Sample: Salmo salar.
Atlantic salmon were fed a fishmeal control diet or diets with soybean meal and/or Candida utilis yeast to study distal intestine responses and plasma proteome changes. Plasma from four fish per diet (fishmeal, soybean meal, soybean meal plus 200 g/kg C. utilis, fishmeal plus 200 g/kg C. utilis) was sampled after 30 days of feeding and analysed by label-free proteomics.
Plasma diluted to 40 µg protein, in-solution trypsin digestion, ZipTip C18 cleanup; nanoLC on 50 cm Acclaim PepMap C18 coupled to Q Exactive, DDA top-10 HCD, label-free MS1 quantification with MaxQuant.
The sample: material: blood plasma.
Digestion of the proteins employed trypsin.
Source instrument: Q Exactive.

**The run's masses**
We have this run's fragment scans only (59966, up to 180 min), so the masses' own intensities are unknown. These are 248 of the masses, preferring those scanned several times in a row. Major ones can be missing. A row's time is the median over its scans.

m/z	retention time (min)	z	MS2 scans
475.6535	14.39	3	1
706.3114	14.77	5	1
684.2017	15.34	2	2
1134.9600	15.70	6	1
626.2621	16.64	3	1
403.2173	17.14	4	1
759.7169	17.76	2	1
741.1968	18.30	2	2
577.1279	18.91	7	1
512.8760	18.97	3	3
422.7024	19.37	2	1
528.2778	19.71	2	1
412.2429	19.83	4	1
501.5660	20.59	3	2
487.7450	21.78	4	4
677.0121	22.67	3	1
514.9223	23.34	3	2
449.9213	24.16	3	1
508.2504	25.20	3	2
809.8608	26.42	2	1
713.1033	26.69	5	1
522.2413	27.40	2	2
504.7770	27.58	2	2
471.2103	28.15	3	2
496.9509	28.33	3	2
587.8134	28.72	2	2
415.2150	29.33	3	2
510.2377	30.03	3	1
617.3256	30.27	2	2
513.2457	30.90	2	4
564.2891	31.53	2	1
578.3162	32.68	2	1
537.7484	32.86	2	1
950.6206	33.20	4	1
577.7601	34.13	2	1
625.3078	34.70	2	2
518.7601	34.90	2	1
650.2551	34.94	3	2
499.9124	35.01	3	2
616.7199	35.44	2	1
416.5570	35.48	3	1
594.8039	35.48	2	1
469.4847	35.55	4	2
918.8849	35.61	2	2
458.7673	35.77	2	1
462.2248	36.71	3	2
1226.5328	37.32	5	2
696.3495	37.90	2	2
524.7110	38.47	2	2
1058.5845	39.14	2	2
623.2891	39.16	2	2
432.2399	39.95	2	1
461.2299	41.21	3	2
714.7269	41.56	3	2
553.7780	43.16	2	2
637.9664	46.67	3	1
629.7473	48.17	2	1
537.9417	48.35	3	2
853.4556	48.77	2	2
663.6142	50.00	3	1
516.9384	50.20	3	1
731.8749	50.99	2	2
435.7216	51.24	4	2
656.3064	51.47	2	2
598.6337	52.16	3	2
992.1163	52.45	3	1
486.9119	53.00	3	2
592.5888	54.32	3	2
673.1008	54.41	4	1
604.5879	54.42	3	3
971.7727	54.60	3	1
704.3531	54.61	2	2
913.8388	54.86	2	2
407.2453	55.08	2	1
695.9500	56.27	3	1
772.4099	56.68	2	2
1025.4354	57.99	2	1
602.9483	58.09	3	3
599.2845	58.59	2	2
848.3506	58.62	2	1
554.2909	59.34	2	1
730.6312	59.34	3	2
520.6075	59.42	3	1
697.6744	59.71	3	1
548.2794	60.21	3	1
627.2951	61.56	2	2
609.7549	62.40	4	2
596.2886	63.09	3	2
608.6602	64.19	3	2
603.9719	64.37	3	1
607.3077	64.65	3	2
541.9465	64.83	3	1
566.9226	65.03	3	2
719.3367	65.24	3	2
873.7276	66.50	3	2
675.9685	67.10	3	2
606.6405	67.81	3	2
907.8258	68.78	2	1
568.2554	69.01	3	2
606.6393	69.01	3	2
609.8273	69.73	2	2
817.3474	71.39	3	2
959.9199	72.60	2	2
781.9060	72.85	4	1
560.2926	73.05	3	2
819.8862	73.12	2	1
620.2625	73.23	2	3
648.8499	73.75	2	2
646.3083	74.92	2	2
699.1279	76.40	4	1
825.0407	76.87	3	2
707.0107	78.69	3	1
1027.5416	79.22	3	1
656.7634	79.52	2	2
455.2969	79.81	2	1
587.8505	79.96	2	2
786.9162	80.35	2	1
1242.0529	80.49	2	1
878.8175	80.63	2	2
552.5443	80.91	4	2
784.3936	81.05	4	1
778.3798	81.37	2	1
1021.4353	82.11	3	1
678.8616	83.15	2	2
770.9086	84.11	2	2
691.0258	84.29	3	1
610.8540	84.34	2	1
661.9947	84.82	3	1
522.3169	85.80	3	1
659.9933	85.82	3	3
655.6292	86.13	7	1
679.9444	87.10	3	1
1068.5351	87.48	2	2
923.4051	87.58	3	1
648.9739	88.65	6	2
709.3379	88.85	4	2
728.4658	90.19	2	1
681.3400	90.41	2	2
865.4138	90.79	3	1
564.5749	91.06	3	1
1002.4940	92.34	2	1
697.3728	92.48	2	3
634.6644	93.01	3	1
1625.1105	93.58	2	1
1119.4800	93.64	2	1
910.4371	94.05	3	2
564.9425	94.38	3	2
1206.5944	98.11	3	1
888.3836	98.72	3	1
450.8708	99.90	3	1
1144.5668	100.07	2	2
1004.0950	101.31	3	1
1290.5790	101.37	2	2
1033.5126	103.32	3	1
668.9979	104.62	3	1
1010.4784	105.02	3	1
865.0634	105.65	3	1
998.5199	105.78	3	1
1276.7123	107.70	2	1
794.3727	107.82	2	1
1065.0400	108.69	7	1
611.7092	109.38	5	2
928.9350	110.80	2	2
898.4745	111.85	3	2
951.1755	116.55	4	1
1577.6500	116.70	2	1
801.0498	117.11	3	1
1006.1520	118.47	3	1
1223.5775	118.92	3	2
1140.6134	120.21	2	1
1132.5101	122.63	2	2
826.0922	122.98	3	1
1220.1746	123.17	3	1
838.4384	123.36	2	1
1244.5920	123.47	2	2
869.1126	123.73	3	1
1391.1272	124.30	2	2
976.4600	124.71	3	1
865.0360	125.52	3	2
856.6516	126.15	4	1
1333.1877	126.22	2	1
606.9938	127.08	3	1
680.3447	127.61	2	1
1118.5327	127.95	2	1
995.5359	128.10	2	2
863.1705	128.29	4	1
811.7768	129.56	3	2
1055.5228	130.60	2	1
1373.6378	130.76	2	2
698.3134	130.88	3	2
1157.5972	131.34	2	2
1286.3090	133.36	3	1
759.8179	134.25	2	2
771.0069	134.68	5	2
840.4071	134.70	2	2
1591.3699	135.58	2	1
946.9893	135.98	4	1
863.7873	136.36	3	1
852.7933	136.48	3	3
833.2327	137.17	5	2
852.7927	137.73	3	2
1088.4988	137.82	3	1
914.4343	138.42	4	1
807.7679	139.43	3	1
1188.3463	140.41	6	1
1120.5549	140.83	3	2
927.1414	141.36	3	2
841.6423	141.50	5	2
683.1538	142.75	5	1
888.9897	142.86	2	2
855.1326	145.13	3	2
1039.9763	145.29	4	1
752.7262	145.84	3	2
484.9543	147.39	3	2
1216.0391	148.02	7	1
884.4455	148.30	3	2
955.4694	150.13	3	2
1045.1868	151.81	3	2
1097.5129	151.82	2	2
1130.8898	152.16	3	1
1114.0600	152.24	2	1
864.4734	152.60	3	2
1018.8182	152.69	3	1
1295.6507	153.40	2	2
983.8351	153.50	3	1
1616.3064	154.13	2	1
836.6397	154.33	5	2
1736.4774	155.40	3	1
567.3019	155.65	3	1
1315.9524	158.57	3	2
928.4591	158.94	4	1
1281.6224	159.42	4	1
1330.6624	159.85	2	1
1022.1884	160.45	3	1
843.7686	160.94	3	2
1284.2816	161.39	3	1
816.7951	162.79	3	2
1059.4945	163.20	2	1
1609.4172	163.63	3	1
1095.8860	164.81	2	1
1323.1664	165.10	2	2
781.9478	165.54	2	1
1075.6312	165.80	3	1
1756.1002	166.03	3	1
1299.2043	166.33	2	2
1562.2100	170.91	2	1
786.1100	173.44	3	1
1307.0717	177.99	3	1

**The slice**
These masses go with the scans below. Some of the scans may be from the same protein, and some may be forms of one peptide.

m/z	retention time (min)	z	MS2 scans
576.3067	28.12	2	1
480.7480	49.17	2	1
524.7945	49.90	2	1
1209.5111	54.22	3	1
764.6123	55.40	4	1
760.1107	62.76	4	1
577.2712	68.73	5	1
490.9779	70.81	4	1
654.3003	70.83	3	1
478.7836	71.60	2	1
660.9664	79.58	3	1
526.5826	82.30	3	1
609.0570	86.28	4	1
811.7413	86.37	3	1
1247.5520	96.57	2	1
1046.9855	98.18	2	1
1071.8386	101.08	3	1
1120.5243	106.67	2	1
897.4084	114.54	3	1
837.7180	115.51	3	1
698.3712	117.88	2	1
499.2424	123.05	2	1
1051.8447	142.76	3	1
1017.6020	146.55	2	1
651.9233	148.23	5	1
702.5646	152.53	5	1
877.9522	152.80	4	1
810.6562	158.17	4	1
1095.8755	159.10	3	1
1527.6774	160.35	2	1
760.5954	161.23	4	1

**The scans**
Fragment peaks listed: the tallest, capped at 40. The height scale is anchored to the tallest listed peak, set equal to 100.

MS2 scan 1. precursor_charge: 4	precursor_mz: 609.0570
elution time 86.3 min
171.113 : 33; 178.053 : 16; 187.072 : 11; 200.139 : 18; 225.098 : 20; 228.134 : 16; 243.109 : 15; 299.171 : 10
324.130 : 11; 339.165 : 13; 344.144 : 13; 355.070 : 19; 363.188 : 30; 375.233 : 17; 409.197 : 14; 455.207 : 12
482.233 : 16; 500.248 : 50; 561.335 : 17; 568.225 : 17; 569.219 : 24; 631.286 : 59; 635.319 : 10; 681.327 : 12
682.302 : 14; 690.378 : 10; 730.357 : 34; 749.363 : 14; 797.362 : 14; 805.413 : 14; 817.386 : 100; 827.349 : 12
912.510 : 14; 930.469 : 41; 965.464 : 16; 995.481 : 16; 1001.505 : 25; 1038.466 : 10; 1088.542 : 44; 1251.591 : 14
Peptide matches:
* AVQNLDDIKNAYSALSVMHSEK (0.75)
* other (0.25)
Peak identities:
171.113,b2
200.139,int(VQ-CO)
225.098,int(HS)
228.134,int(VQ)
243.109,int(QN)
299.171,b3
344.144,int(LDD)
363.188,y3
409.197,y7^2
455.207,int(SVMH)
482.233,y4-H2O
500.248,y4
631.286,y5
730.357,y6
817.386,y7
930.469,y8
1001.505,y9
1088.542,y10
1251.591,y11

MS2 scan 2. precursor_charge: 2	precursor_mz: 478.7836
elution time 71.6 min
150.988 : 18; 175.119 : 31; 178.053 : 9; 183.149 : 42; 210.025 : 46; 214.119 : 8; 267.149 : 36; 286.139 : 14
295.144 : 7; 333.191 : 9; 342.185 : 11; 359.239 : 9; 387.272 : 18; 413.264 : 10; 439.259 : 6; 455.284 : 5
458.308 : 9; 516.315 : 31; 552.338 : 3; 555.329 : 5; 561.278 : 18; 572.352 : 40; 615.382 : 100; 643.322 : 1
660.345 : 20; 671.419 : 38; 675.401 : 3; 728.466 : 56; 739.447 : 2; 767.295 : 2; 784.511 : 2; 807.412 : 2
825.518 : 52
Peptide matches:
* DGLVNVALR (0.90)
Peak identities:
175.119,y1
286.139,b3
359.239,y3
458.308,y4
555.329,y5-NH3
572.352,y5
671.419,y6

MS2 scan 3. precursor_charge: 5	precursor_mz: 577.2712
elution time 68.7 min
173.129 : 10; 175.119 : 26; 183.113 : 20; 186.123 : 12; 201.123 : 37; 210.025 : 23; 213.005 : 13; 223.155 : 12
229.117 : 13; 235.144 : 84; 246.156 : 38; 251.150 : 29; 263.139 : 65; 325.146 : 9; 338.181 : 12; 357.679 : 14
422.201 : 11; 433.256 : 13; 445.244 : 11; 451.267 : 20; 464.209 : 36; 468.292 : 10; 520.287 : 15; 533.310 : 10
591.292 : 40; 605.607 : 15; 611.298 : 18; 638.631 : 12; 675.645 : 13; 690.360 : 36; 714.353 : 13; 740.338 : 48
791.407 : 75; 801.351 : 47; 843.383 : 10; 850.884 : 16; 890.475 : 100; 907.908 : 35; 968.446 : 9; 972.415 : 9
Peptide matches:
* HLSLC[Carbamidomethyl]EVEVNVGSRPDMDEHLSSDR via the M+1 peak (0.99)
Peak identities:
173.129,int(LS-CO)
175.119,y1
183.113,int(LS-H2O)
201.123,int(LS)
223.155,a2
229.117,int(EV)
251.150,b2
338.181,b3
357.679,y6^2
422.201,y7^2
433.256,b4-H2O
451.267,b4
464.209,y4
605.607,y16^3
611.298,b5
638.631,y17^3
714.353,y6
740.338,b6
801.351,y14^2
850.884,y15^2
907.908,y16^2
968.446,b8

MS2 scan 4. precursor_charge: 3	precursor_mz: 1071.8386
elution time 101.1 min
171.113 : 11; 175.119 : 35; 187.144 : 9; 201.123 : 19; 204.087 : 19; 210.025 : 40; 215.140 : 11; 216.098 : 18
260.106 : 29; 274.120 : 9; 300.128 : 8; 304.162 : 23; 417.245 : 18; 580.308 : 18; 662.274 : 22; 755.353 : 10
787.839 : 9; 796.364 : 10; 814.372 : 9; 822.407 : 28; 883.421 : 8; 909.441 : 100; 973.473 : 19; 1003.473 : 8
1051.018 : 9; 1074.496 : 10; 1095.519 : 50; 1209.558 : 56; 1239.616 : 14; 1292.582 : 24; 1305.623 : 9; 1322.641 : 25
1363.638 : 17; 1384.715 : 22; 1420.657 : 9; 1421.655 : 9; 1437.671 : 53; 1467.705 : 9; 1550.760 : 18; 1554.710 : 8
Peptide matches:
* ASQSSQLDRFGDANNAIDLNWSNQYLER via the M+1 peak (0.95)
Peak identities:
175.119,y1
216.098,int(SQ)
274.120,int(WS)
300.128,int(ANN)
304.162,y2
417.245,y3
580.308,y4
787.839,b15-NH3^2
796.364,b15^2
822.407,y6
909.441,y7
973.473,b9
1095.519,y8
1209.558,y9
1292.582,b12
1305.623,y10-NH3
1322.641,y10
1363.638,b13
1420.657,y11-NH3
1421.655,y11-NH3+i
1437.671,y11
1550.760,y12

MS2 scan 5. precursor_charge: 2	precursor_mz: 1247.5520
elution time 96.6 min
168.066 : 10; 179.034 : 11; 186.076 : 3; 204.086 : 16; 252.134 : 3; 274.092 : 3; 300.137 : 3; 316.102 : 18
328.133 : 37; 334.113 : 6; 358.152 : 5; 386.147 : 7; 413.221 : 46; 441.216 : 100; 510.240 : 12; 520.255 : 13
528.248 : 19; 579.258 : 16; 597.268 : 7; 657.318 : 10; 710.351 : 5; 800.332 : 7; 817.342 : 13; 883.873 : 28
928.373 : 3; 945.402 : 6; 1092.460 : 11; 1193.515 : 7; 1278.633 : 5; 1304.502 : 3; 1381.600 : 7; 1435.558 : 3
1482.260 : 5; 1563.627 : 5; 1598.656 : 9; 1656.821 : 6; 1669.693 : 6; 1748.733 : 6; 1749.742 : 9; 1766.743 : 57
Peptide matches:
* C[Pyro-carbamidomethyl]ALISSIPAGC[Carbamidomethyl]STTFQC[Carbamidomethyl]HGMQGK (0.70)
* other (0.30)
Peak identities:
300.137,a3
328.133,b3
386.147,int(PAGC[Carbamidomethyl])
413.221,a4
441.216,b4
510.240,b5-H2O
520.255,y5
528.248,b5
597.268,b6-H2O
657.318,y6
710.351,b7-H2O
817.342,y7
883.873,y16^2
928.373,y8-NH3
945.402,y8
1092.460,y9
1193.515,y10
1381.600,y12
1598.656,y14
1669.693,y15
1748.733,y16-H2O
1749.742,y16-H2O+i
1766.743,y16

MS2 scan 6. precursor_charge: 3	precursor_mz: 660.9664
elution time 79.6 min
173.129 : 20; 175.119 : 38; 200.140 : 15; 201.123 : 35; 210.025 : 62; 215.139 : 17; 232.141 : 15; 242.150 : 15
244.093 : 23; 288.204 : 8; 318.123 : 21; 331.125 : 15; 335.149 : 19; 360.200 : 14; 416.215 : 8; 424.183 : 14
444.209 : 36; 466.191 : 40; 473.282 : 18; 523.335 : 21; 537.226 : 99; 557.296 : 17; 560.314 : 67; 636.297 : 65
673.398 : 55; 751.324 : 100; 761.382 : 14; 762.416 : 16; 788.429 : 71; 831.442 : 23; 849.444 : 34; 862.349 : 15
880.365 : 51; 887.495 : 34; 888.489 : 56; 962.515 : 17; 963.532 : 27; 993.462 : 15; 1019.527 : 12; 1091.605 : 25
Peptide matches:
* LSNEIDNSNLEDVAMC[Carbamidomethyl]R via the M+1 peak (0.98)
Peak identities:
173.129,a2
175.119,y1
201.123,b2
244.093,int(NE)
318.123,y2-NH3
331.125,int(SNE)
335.149,y2
416.215,a4
444.209,b4
466.191,y3
537.226,y4
557.296,b5
636.297,y5
751.324,y6
862.349,y7-H2O
880.365,y7
993.462,y8

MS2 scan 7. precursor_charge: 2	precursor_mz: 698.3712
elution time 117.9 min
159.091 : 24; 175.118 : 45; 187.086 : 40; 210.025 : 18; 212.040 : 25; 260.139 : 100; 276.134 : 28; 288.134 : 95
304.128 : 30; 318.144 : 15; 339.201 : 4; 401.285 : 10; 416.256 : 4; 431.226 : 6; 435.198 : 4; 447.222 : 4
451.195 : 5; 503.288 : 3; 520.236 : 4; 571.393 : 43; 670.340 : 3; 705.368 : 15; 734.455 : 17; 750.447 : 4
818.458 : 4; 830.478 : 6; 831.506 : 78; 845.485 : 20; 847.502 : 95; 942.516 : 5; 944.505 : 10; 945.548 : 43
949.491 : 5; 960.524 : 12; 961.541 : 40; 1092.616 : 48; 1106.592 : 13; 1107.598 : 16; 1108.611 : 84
Peptide matches:
* TWFNP[Oxidation]YGLIIR (0.40)
* TW[Oxidation]FNPYGLIIR (0.35)
* other (0.25)
Peak identities (first sequence):
159.091,imm. W
175.118,y1
260.139,a2
288.134,b2
401.285,y3
435.198,b3
447.222,int(P[Oxidation]YGL)
571.393,y5
734.455,y6
830.478,y7-NH3
847.502,y7
944.505,y8-NH3
961.541,y8
1108.611,y9

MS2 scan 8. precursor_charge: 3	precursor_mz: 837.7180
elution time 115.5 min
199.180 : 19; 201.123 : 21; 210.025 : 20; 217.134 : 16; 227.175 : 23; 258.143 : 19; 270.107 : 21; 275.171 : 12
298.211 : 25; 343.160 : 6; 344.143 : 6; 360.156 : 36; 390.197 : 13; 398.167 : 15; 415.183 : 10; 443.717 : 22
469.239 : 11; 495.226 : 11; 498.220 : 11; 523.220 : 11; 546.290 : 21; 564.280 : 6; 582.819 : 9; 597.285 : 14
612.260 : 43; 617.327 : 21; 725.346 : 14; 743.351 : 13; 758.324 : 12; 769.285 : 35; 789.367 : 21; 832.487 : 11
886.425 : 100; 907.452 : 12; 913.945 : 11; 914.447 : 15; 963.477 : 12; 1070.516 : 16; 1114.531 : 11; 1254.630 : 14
Peptide matches: no reliable match

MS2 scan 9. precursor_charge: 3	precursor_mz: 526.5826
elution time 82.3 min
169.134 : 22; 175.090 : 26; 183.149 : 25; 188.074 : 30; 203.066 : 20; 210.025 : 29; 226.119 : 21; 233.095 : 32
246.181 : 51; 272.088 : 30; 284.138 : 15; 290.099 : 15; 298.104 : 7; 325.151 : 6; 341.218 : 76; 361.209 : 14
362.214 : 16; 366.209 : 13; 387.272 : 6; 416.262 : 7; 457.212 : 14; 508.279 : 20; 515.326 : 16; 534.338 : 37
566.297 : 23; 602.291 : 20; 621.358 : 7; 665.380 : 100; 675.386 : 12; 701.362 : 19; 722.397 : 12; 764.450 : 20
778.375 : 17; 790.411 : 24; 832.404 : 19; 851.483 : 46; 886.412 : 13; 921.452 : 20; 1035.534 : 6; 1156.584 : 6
Peptide matches:
* MEADPLMDWKDVK (0.99)
Peak identities:
233.095,a2
246.181,y2
361.209,y3
566.297,y9^2
675.386,y5
790.411,y6
921.452,y7

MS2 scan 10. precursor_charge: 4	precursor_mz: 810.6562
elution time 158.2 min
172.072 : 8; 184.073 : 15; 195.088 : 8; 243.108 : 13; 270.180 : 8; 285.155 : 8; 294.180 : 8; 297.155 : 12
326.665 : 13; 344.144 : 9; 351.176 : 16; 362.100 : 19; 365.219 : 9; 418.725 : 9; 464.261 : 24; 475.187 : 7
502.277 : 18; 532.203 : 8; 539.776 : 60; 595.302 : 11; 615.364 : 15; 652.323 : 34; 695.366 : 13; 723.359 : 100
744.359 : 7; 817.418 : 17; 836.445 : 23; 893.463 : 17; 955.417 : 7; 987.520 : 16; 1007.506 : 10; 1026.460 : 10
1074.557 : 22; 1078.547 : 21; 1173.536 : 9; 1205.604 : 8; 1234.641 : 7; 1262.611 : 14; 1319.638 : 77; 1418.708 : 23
Peptide matches:
* HGGVIMGAIGNAVGLMDDLVGGMSGLSDLHAFK (0.99)
Peak identities:
172.072,int(GN)
195.088,b2
243.108,int(GNA)
270.180,int(GVI)
285.155,int(IGN)
294.180,y2
326.665,b7^2
344.144,int(DDL)
351.176,b4
362.100,int(MDD)
365.219,y3
418.725,b9^2
464.261,b5
475.187,int(LMDD)
502.277,y4
539.776,b12^2
595.302,b6
615.364,y5
652.323,b7
695.366,a8
723.359,b8
817.418,y7
836.445,b9
893.463,b10
987.520,y9
1007.506,b11
1074.557,y10
1078.547,b12
1205.604,y11
1234.641,b14
1262.611,y12
1319.638,y13
1418.708,y14

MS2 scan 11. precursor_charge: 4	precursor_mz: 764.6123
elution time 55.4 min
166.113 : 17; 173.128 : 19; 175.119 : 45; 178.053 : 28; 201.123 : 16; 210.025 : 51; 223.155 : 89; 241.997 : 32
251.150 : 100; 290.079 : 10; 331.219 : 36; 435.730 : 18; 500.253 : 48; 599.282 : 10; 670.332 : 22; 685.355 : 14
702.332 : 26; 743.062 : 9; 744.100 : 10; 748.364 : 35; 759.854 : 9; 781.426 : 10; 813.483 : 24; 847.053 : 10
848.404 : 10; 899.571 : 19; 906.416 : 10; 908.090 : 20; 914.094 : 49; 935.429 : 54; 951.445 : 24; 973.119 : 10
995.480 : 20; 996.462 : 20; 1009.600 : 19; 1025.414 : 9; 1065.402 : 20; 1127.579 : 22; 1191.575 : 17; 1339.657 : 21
Peptide matches:
* HLSLC[Carbamidomethyl]EVEVNVGSRPDM[Oxidation]DEHLSSDRR via the M+2 peak (0.55)
* other (0.45)
Peak identities:
166.113,y2^2
175.119,y1
223.155,a2
251.150,b2
331.219,y2
435.730,y7^2
500.253,y8^2
759.854,p-NH3^4

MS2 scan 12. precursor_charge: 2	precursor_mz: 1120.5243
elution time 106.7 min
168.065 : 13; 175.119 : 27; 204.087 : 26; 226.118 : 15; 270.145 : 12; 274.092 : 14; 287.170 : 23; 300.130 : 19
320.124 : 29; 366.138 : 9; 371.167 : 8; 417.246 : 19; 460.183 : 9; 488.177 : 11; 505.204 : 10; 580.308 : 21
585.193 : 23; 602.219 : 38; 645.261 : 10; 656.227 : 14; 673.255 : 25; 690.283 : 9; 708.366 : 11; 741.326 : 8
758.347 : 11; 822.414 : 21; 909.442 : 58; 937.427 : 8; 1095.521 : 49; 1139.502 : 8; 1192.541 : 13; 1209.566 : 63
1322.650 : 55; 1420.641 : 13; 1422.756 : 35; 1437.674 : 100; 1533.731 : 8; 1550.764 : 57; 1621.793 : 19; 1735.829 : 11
Peptide matches:
* FGDANNAIDLNWSNQYLER (0.99)
Peak identities:
175.119,y1
300.130,int(ANN)
320.124,b3
371.167,int(ANNA)
417.246,y3
488.177,b5-NH3
505.204,b5
580.308,y4
602.219,b6-NH3
673.255,b7-NH3
690.283,b7
708.366,y5
822.414,y6
909.442,y7
1095.521,y8
1192.541,y9-NH3
1209.566,y9
1322.650,y10
1420.641,y11-NH3
1437.674,y11
1533.731,y12-NH3
1550.764,y12
1621.793,y13
1735.829,y14

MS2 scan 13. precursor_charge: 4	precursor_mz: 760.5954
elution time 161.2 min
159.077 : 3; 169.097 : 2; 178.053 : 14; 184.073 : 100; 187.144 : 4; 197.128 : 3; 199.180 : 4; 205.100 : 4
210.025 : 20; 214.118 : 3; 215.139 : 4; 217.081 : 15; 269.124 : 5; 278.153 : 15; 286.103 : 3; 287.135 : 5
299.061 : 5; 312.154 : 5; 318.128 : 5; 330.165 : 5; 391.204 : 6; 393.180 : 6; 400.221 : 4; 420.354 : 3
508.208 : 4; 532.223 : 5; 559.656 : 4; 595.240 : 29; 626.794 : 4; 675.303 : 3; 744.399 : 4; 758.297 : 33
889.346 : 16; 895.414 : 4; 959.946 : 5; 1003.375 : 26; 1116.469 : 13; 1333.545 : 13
Peptide matches:
* ASQLSSELDTLITDTMSELNMYSDDMK via the M+1 peak (0.90)
Peak identities:
159.077,b2
269.124,b3-H2O
278.153,y2
287.135,b3
312.154,int(SEL-H2O)
318.128,int(TDT)
330.165,int(SEL)
393.180,y3
400.221,b4
508.208,y4
595.240,y5
758.297,y6
889.346,y7
1003.375,y8
1116.469,y9

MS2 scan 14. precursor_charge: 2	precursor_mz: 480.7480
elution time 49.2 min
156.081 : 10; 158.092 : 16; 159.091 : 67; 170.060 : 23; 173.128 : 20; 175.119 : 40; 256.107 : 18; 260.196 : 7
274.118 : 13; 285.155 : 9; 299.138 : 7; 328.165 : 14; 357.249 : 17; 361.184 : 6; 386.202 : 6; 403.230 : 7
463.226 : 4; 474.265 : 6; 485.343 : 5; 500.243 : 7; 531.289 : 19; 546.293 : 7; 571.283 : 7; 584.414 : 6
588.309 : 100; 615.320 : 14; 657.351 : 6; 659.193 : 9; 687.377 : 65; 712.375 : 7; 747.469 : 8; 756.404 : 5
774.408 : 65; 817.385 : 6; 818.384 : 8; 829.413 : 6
Peptide matches:
* WSVGGAVER (0.99)
Peak identities:
158.092,y1-NH3
159.091,imm. W
175.119,y1
256.107,b2-H2O
274.118,b2
285.155,int(VGGA)
386.202,y3-NH3
403.230,y3
474.265,y4
531.289,y5
571.283,y6-NH3
588.309,y6
687.377,y7
756.404,y8-H2O
774.408,y8

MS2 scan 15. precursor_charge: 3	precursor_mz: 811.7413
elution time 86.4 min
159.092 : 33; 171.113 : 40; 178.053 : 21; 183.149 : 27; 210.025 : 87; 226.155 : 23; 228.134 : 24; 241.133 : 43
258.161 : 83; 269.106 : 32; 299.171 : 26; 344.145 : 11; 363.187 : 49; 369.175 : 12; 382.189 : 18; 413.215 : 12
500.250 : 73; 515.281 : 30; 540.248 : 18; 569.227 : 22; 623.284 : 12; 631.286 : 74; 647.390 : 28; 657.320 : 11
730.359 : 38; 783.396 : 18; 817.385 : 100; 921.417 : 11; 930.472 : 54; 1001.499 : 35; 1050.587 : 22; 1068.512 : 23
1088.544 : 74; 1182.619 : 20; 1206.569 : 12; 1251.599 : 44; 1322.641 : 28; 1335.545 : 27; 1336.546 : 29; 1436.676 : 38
Peptide matches:
* AVQNLDDIKNAYSALSVMHSEK (0.75)
* other (0.25)
Peak identities:
171.113,b2
228.134,int(VQ)
269.106,int(MH)
299.171,b3
344.145,int(LDD)
363.187,y3
413.215,b4
500.250,y4
631.286,y5
730.359,y6
817.385,y7
930.472,y8
1001.499,y9
1088.544,y10
1182.619,b11
1251.599,y11
1322.641,y12
1436.676,y13

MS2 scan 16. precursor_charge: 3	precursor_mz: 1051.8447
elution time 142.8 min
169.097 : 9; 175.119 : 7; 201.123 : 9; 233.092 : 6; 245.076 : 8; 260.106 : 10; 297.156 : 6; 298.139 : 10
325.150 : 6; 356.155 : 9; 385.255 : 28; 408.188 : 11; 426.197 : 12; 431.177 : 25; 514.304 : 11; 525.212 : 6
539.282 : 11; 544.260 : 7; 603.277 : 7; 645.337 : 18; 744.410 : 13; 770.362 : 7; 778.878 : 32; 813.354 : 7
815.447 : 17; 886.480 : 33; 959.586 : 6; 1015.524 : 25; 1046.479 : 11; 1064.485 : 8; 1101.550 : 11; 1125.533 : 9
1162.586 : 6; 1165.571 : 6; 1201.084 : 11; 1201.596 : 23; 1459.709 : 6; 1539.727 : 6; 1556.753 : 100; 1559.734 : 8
Peptide matches:
* EVNTLSDFGTLYSAVPGSNWEAAVMEPLR (0.90)
Peak identities:
175.119,y1
201.123,a2
325.150,b3-H2O
356.155,int(PGSN)
385.255,y3
426.197,b4-H2O
514.304,y4
539.282,b5-H2O
645.337,y5
744.410,y6
770.362,y14-NH3^2
778.878,y14^2
815.447,y7
886.480,y8
1015.524,y9
1046.479,b10-H2O
1064.485,b10
1201.596,y10
1459.709,y13
1539.727,y14-NH3
1556.753,y14

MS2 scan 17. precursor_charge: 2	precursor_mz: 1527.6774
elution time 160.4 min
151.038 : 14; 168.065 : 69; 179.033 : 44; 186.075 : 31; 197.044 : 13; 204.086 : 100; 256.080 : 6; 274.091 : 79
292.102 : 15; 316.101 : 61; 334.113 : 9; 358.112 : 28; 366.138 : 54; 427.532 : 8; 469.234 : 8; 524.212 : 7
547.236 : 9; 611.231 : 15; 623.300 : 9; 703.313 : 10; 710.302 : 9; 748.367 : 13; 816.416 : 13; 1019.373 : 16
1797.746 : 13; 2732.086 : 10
Peptide matches:
* ASQLSSELDTLITDTMSELNMYSDDM[Oxidation]K (0.60)
* other (0.40)
Peak identities:
469.234,b5-H2O
524.212,y4
547.236,y5-CH4SO
611.231,y5
703.313,b7
816.416,b8
1019.373,y8

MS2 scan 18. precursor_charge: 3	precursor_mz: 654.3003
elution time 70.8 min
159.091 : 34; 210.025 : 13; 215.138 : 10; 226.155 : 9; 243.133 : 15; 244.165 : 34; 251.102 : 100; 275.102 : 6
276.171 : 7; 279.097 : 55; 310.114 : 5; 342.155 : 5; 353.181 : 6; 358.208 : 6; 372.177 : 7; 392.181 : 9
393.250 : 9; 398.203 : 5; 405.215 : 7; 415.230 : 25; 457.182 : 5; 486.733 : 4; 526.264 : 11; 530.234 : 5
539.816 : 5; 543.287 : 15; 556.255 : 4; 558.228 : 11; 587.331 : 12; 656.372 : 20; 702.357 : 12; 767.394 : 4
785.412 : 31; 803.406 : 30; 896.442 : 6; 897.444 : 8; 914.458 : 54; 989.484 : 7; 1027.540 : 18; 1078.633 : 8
Peptide matches:
* FKEYGMDTWTDGHFVK (0.90)
Peak identities:
159.091,imm. W
276.171,b2
393.250,y3
405.215,b3
486.733,y8-NH3^2
587.331,y5
702.357,y6
803.406,y7
989.484,y8
Likely co-fragmented peptide: DYIEELQGNPK, 2+, precursor 653.32. Ions: y2 244.165, b2 279.097, y3 358.208, b3 392.181, y4 415.230, y5 543.287, y6 656.372, y7 785.412, y8 914.458, y9 1027.540

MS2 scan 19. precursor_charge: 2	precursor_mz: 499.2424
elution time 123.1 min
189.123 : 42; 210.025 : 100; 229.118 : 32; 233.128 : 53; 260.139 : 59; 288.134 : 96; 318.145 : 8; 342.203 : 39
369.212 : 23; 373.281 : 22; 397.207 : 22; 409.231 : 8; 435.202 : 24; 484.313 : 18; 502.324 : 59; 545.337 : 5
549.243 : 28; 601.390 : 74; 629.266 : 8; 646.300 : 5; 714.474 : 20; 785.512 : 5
Peptide matches:
* TWFNPYGL (0.98)
Peak identities:
189.123,y2
260.139,a2
288.134,b2
318.145,int(PYG)
435.202,b3
549.243,b4
629.266,b5-NH3
646.300,b5

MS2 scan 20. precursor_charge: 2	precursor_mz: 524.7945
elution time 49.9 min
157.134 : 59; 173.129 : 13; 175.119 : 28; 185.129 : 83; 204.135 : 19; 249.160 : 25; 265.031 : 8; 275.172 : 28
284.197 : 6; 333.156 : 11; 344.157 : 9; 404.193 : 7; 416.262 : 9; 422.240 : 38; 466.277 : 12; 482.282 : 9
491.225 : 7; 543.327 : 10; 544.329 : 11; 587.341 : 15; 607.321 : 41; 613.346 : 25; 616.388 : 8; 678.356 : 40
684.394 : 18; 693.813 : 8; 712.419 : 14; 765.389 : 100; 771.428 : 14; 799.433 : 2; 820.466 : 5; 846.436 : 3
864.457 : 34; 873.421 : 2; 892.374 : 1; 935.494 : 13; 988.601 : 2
Peptide matches:
* LAVSAGQFAGK (0.99)
Peak identities:
157.134,a2
185.129,b2
204.135,y2
275.172,y3
284.197,b3
333.156,int(GQF)
344.157,int(SAGQ)
404.193,int(AGQF)
422.240,y4
607.321,y6
678.356,y7
765.389,y8
864.457,y9
935.494,y10

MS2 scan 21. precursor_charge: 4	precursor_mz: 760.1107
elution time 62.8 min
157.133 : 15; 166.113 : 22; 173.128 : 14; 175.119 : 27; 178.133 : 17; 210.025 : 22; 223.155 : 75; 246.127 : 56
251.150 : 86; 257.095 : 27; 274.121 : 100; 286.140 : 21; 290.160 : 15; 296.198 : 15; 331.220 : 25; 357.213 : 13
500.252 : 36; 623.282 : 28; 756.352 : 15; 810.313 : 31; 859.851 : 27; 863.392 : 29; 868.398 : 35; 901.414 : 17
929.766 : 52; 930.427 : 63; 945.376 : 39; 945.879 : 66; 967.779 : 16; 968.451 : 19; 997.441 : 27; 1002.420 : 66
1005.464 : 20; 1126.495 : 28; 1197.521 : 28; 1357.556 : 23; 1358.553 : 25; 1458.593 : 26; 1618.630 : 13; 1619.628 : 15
Peptide matches:
* HLSLC[Carbamidomethyl]EVEVNVGSRPDMDEHLSSDRR (0.60)
* other (0.40)
Peak identities:
166.113,y2^2
175.119,y1
223.155,a2
251.150,b2
331.220,y2
500.252,y8^2
623.282,y10^2
929.766,y24^3
968.451,b8
Likely co-fragmented peptide: LC[Carbamidomethyl]LGDVC[Carbamidomethyl]TC[Carbamidomethyl]AEESC[Carbamidomethyl]SMQKK, 3+, precursor 759.32. Ions: b2 274.121, y7 868.398, y8 997.441, y10 1197.521, y11 1357.556, y12 1458.593, y13 1618.630

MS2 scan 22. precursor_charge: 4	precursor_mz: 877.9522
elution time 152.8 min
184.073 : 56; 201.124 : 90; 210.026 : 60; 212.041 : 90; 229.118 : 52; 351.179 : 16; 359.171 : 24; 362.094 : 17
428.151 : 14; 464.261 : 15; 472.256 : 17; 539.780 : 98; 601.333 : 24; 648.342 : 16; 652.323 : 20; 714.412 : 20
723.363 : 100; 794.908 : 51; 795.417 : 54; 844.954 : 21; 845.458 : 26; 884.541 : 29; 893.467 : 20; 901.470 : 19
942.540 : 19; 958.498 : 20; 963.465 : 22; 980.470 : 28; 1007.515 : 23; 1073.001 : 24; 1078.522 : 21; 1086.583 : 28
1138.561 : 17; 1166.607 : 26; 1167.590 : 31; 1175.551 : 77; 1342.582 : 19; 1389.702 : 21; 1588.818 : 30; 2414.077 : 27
Against scan 10, this peptide measures about 269.18 Da heavier. Shared peaks include that scan's b4, b5, b7, b8, b10, b11 and b12^2. Shifted by that mass: scan 10's y5 to 884.541 (y7 here), y13 to 1588.818 (y15 here).
Peptide matches:
* HGGVIMGAIGNAVGLMDDLVGGMSGLSDLHAFKLR (0.90)
Peak identities:
351.179,b4
464.261,b5
539.780,b12^2
652.323,b7
723.363,b8
794.908,y15^2
884.541,y7
893.467,b10
958.498,y18^2
1007.515,b11
1086.583,y32^3
1166.607,y22^2
1588.818,y15

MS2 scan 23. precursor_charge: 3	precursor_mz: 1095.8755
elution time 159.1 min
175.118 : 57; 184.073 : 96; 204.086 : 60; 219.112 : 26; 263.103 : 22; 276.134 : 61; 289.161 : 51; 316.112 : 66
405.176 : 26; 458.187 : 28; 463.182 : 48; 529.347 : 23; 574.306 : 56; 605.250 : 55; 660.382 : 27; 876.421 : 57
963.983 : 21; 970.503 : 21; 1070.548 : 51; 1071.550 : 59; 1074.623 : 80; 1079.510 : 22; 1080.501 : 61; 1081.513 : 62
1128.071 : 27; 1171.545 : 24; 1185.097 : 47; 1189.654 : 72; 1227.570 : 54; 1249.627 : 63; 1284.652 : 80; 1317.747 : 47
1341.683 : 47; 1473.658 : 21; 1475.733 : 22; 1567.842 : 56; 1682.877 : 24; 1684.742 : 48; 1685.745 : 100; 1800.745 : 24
Peptide matches:
* AAFDEAIAELDTLNEDSYKDSTLIMQLLR (0.90)
Peak identities:
175.118,y1
316.112,int(DEA)
405.176,b4
463.182,int(AFDE)
529.347,y4
605.250,b6
660.382,y5
1070.548,y18^2
1074.623,y9
1128.071,y19^2
1189.654,y10
1284.652,y22^2
1317.747,y11
1567.842,y13
1682.877,y14

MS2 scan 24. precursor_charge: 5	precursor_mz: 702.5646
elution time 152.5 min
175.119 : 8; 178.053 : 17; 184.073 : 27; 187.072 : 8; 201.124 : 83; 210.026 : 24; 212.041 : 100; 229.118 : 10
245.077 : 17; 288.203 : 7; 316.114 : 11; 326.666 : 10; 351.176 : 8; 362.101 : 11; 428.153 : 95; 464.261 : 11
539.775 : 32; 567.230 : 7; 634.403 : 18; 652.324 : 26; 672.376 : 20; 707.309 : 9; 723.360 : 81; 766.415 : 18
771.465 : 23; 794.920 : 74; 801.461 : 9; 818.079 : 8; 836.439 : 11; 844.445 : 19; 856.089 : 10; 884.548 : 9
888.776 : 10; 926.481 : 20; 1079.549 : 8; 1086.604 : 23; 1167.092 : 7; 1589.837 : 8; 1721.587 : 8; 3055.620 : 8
Same neutral mass as scan 22, at another charge and at about the same time. Shared peaks include that scan's b4, b5, b7, b8, b12^2, y7 and y15^2.
Peptide matches:
* HGGVIMGAIGNAVGLMDDLVGGMSGLSDLHAFKLR (0.90)
Peak identities:
175.119,y1
201.124,int(LS)
229.118,int(DL)
288.203,y2
326.666,b7^2
351.176,b4
362.101,int(MDD)
464.261,b5
539.775,b12^2
634.403,y5
652.324,b7
672.376,y12^2
723.360,b8
766.415,y14^2
771.465,y6
794.920,y15^2
836.439,b9
844.445,y16^2
884.548,y7
1086.604,y9

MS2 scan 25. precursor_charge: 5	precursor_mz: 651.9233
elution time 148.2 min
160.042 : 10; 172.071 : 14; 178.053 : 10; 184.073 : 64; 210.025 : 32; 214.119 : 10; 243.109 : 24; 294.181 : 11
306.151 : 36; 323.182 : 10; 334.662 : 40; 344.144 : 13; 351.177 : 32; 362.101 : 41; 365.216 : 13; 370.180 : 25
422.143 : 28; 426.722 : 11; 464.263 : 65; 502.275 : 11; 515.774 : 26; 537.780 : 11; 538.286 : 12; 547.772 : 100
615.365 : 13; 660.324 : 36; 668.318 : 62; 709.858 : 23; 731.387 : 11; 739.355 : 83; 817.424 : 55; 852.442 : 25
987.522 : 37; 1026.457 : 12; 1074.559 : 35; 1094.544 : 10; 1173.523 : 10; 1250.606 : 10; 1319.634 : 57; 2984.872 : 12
Relative to scan 10, the neutral mass is about 15.98 Da heavier. Shared peaks include that scan's y2, y3, y4, y5, y7, y9, y10 and y13. Moved by the same mass, divided by the ion's charge: scan 10's b7 to 668.318, b7^2 to 334.662, b8 to 739.355, b9 to 852.442, b9^2 to 426.722.
Peptide matches:
* HGGVIM[Oxidation]GAIGNAVGLMDDLVGGMSGLSDLHAFK (0.99)
Peak identities:
172.071,int(GN)
214.119,int(GGV)
243.109,int(GNA)
294.181,y2
306.151,b6^2
323.182,a4
334.662,b7^2
344.144,int(DDL)
351.177,b4
362.101,int(MDD)
365.216,y3
370.180,b8^2
426.722,b9^2
464.263,b5
502.275,y4
537.780,y10^2
538.286,y10^2+i
547.772,b12^2
615.365,y5
660.324,y13^2
668.318,b7
709.858,y14^2
739.355,b8
817.424,y7
852.442,b9
987.522,y9
1074.559,y10
1094.544,b12
1250.606,y25-NH3^2
1319.634,y13

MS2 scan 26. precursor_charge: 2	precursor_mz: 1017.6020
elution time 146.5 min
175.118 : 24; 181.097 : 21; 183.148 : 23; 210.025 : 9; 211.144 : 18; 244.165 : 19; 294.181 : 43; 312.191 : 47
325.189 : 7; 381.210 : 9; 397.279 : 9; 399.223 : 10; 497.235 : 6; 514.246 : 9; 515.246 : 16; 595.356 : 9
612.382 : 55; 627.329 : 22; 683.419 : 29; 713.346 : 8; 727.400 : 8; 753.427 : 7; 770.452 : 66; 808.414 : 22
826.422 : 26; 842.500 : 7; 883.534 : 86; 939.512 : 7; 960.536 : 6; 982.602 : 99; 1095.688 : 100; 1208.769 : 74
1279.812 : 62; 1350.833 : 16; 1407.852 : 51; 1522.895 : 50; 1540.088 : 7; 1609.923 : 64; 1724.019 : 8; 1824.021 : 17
Peptide matches:
* LPLTSRLLSYWGFLIVR (0.30)
* other (0.70)
Peak identities:
175.118,y1
183.148,a2
211.144,b2
753.427,y12-NH3^2
1522.895,y12
1609.923,y13
1824.021,y15

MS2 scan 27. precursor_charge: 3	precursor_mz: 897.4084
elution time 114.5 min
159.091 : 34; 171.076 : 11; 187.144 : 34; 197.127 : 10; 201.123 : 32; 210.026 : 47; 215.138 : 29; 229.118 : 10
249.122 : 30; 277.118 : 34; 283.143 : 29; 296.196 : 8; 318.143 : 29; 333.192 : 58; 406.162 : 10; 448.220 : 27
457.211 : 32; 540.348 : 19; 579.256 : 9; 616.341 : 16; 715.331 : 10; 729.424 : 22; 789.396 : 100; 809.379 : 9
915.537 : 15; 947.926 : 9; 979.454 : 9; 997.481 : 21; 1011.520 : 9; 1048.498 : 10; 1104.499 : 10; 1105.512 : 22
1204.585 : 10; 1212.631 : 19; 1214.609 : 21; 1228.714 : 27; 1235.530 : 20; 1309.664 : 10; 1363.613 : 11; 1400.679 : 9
Peptide matches:
* STFEESITEDSVKMEADPLMDWK via the M+2 peak (0.90)
Peak identities:
159.091,imm. W
171.076,b2-H2O
318.143,b3-H2O
333.192,y2
406.162,int(FEE)
448.220,y3
457.211,int(DPLM)
579.256,y4
789.396,y6
947.926,y16^2
1104.499,y9
1235.530,y10
1363.613,y11

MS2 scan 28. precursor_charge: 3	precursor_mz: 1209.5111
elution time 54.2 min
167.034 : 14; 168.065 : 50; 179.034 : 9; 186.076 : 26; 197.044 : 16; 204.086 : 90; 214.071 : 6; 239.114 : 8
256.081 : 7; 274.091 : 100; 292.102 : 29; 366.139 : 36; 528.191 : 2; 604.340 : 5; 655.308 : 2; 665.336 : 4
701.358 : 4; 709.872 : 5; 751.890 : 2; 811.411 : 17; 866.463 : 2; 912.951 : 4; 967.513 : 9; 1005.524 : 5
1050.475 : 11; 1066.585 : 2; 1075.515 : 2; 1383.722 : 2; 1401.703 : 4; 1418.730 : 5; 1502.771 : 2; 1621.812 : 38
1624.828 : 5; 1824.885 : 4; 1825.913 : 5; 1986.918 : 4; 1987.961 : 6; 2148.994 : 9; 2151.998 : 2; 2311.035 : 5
Peptide matches:
* THNVTYVTITNR carrying about 2206 Da of N-glycan of unsettled composition, taking the precursor as the M+2 isotope peak (0.90)
Peak identities:
168.065,HexNAc-2H2O
186.076,HexNAc-H2O
204.086,HexNAc
239.114,b2
274.091,NeuAc-H2O
292.102,NeuAc
366.139,HexHexNAc
528.191,Hex2HexNAc
604.340,y5
709.872,Y0^2
811.411,Y1^2
866.463,y7
912.951,Y2^2
967.513,y8
1066.585,y9
1418.730,Y0
1621.812,Y1
1824.885,Y2
1986.918,Y3
2148.994,Y4
2311.035,Y5

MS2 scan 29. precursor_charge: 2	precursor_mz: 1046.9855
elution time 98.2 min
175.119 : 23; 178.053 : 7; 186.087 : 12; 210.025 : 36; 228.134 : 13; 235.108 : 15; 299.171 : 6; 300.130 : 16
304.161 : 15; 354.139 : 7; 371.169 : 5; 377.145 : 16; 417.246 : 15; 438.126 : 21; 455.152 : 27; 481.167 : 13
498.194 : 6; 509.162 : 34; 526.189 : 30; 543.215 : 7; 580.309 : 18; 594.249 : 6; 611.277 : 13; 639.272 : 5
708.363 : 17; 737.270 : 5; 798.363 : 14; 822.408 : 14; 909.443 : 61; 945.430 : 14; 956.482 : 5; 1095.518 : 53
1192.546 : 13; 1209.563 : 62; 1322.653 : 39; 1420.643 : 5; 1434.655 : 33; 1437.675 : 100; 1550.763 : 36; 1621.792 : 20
Relative to scan 12, this peptide measures about 147.08 Da lighter. Recurring here: scan 12's y6, y7, y8, y9, y10, y11, y12 and y13. Shifted by that mass: that scan's b7 to 543.215 (b6 here).
Peptide matches:
* GDANNAIDLNWSNQYLER (0.99)
Peak identities:
175.119,y1
186.087,int(AN)
228.134,int(LN)
299.171,int(NAI)
300.130,int(ANN)
304.161,y2
371.169,int(ANNA)
417.246,y3
455.152,b5-NH3
526.189,b6-NH3
543.215,b6
580.309,y4
639.272,b7-NH3
708.363,y5
822.408,y6
909.443,y7
1095.518,y8
1192.546,y9-NH3
1209.563,y9
1322.653,y10
1420.643,y11-NH3
1437.675,y11
1550.763,y12
1621.792,y13

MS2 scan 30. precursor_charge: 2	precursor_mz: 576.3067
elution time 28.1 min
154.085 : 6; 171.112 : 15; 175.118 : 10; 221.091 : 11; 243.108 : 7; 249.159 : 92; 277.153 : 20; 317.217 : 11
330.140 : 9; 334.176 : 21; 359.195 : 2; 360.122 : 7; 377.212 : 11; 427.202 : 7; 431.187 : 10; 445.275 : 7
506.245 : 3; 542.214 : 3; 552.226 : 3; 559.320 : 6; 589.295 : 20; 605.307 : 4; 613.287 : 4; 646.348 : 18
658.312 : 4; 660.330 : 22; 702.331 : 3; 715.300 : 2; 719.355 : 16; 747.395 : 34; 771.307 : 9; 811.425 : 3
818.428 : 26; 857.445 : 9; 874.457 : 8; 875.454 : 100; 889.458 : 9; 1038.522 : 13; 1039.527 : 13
Peptide matches:
* LYGATSNQVAK (0.99)
Peak identities:
171.112,int(VA)
221.091,int(YG)
243.108,int(NQ)
249.159,a2
277.153,b2
317.217,y3
330.140,int(SNQ)
334.176,b3
431.187,int(TSNQ)
445.275,y4
559.320,y5
646.348,y6
747.395,y7
818.428,y8
857.445,y9-H2O
875.454,y9
1038.522,y10
1039.527,y10+i

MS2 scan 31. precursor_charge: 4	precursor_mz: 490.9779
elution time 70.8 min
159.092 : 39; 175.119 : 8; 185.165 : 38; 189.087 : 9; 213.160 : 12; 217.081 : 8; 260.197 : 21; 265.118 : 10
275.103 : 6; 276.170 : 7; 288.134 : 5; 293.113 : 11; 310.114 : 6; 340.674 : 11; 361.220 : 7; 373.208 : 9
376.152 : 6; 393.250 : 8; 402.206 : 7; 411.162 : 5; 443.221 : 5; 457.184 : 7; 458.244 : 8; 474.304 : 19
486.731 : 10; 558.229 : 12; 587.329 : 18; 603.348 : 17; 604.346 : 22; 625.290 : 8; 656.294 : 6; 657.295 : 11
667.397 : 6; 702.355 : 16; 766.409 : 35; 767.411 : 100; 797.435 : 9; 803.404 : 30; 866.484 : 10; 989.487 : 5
Same neutral mass as scan 18, in a different charge state and at about the same time. Recurring here: that scan's b2, y3, y5, y6, y7 and y8.
Peptide matches:
* FKEYGMDTWTDGHFVK (0.90)
Peak identities:
159.092,imm. W
276.170,b2
310.114,int(DGH)
393.250,y3
402.206,y7^2
411.162,int(TDGH)
457.184,int(DGHF)
587.329,y5
625.290,b5
702.355,y6
803.404,y7
989.487,y8
Likely co-fragmented peptide: LVYEISVR, 2+, precursor 489.78. Ions: y1 175.119, b2 213.160, y3 361.220, y4 474.304, y5 603.348, y6 766.409

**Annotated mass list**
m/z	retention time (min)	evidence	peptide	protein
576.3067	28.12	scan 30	LYGATSNQVAK	tfr1a
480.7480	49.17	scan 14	WSVGGAVER	Alpha-2-antiplasmin-like (A0A1S3RM62)
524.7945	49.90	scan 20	LAVSAGQFAGK	tfr1a
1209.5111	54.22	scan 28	THNVTYVTITNR, glycosylated (about 2206 Da of glycan, composition uncertain), taking the precursor as the M+2 isotope peak	Uncharacterized protein isoform X1 (A0A1S3RWS0)
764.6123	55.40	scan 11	HLSLC[Carbamidomethyl]EVEVNVGSRPDM[Oxidation]DEHLSSDRR via the M+2 peak (uncertain)	Uncharacterized protein isoform X1 (A0A1S3RWS0), if the peptide is right
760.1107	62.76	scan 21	HLSLC[Carbamidomethyl]EVEVNVGSRPDMDEHLSSDRR (uncertain)	Uncharacterized protein isoform X1 (A0A1S3RWS0), if the peptide is right
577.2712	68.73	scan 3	HLSLC[Carbamidomethyl]EVEVNVGSRPDMDEHLSSDR via the M+1 peak	Uncharacterized protein isoform X1 (A0A1S3RWS0)
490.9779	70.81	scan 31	FKEYGMDTWTDGHFVK	tfr1a
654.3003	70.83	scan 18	FKEYGMDTWTDGHFVK	tfr1a
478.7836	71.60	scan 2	DGLVNVALR	Uncharacterized protein isoform X1 (A0A1S3RWS0)
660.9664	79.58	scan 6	LSNEIDNSNLEDVAMC[Carbamidomethyl]R via the M+1 peak	tfr1a
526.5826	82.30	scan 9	MEADPLMDWKDVK	tfr1a
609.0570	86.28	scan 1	AVQNLDDIKNAYSALSVMHSEK (uncertain)	-
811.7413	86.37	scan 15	AVQNLDDIKNAYSALSVMHSEK (uncertain)	-
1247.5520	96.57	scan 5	C[Pyro-carbamidomethyl]ALISSIPAGC[Carbamidomethyl]STTFQC[Carbamidomethyl]HGMQGK (uncertain)	Uncharacterized protein isoform X1 (A0A1S3RWS0), if the peptide is right
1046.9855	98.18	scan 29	GDANNAIDLNWSNQYLER	Uncharacterized protein isoform X1 (A0A1S3RWS0)
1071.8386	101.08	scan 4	ASQSSQLDRFGDANNAIDLNWSNQYLER via the M+1 peak	Uncharacterized protein isoform X1 (A0A1S3RWS0)
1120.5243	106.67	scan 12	FGDANNAIDLNWSNQYLER	Uncharacterized protein isoform X1 (A0A1S3RWS0)
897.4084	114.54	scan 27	STFEESITEDSVKMEADPLMDWK via the M+2 peak	tfr1a
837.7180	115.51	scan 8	no label	-
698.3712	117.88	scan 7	TWFNP[Oxidation]YGLIIR (only a guess)	apoea, if the peptide is right
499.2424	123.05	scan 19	TWFNPYGL	apoea
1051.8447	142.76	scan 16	EVNTLSDFGTLYSAVPGSNWEAAVMEPLR	tfr1a
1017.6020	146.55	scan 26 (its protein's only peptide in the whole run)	LPLTSRLLSYWGFLIVR (only a guess)	Uncharacterized protein (A0ABM3CNC3), if the peptide is right (rests on one peptide)
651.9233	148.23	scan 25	HGGVIM[Oxidation]GAIGNAVGLMDDLVGGMSGLSDLHAFK	hba (or a close relative)
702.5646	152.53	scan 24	HGGVIMGAIGNAVGLMDDLVGGMSGLSDLHAFKLR	hba (or a close relative)
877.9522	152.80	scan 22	HGGVIMGAIGNAVGLMDDLVGGMSGLSDLHAFKLR	hba (or a close relative)
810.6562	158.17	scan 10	HGGVIMGAIGNAVGLMDDLVGGMSGLSDLHAFK	hba (or a close relative)
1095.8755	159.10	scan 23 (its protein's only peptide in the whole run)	AAFDEAIAELDTLNEDSYKDSTLIMQLLR	14-3-3 protein beta/alpha-1 (A0ABM3DSJ2) (rests on one peptide)
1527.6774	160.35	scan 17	ASQLSSELDTLITDTMSELNMYSDDM[Oxidation]K (uncertain)	apoea, if the peptide is right
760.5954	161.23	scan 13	ASQLSSELDTLITDTMSELNMYSDDMK via the M+1 peak	apoea

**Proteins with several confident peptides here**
- Scans 2, 3, 4, 12, 28 and 29: 6 peptides of Uncharacterized protein isoform X1 (LOC106605344, A0A1S3RWS0). These scans cover residues 21-29, 314-338, 367-394 and 414-425 of its 530 residues. Scans 5, 11 and 21 may belong here too.
- Scans 6, 9, 16, 18, 20, 27, 30 and 31: 7 peptides of Transferrin receptor protein 1 (tfr1a, A0A1S3QWQ7). These scans cover residues 111-136, 178-193, 510-538, 579-600 and 667-683 of its 771 residues.
- Scans 10, 22, 24 and 25: 2 peptides of Hemoglobin subunit alpha (hba, P11251). These scans cover residues 60-94 of its 143 residues.
- Scans 13 and 19: 2 peptides of Apolipoprotein Ea (apoea, A0A1S3M355). These scans cover residues 58-84 and 250-257 of its 270 residues. Scans 7 and 17 may belong here too.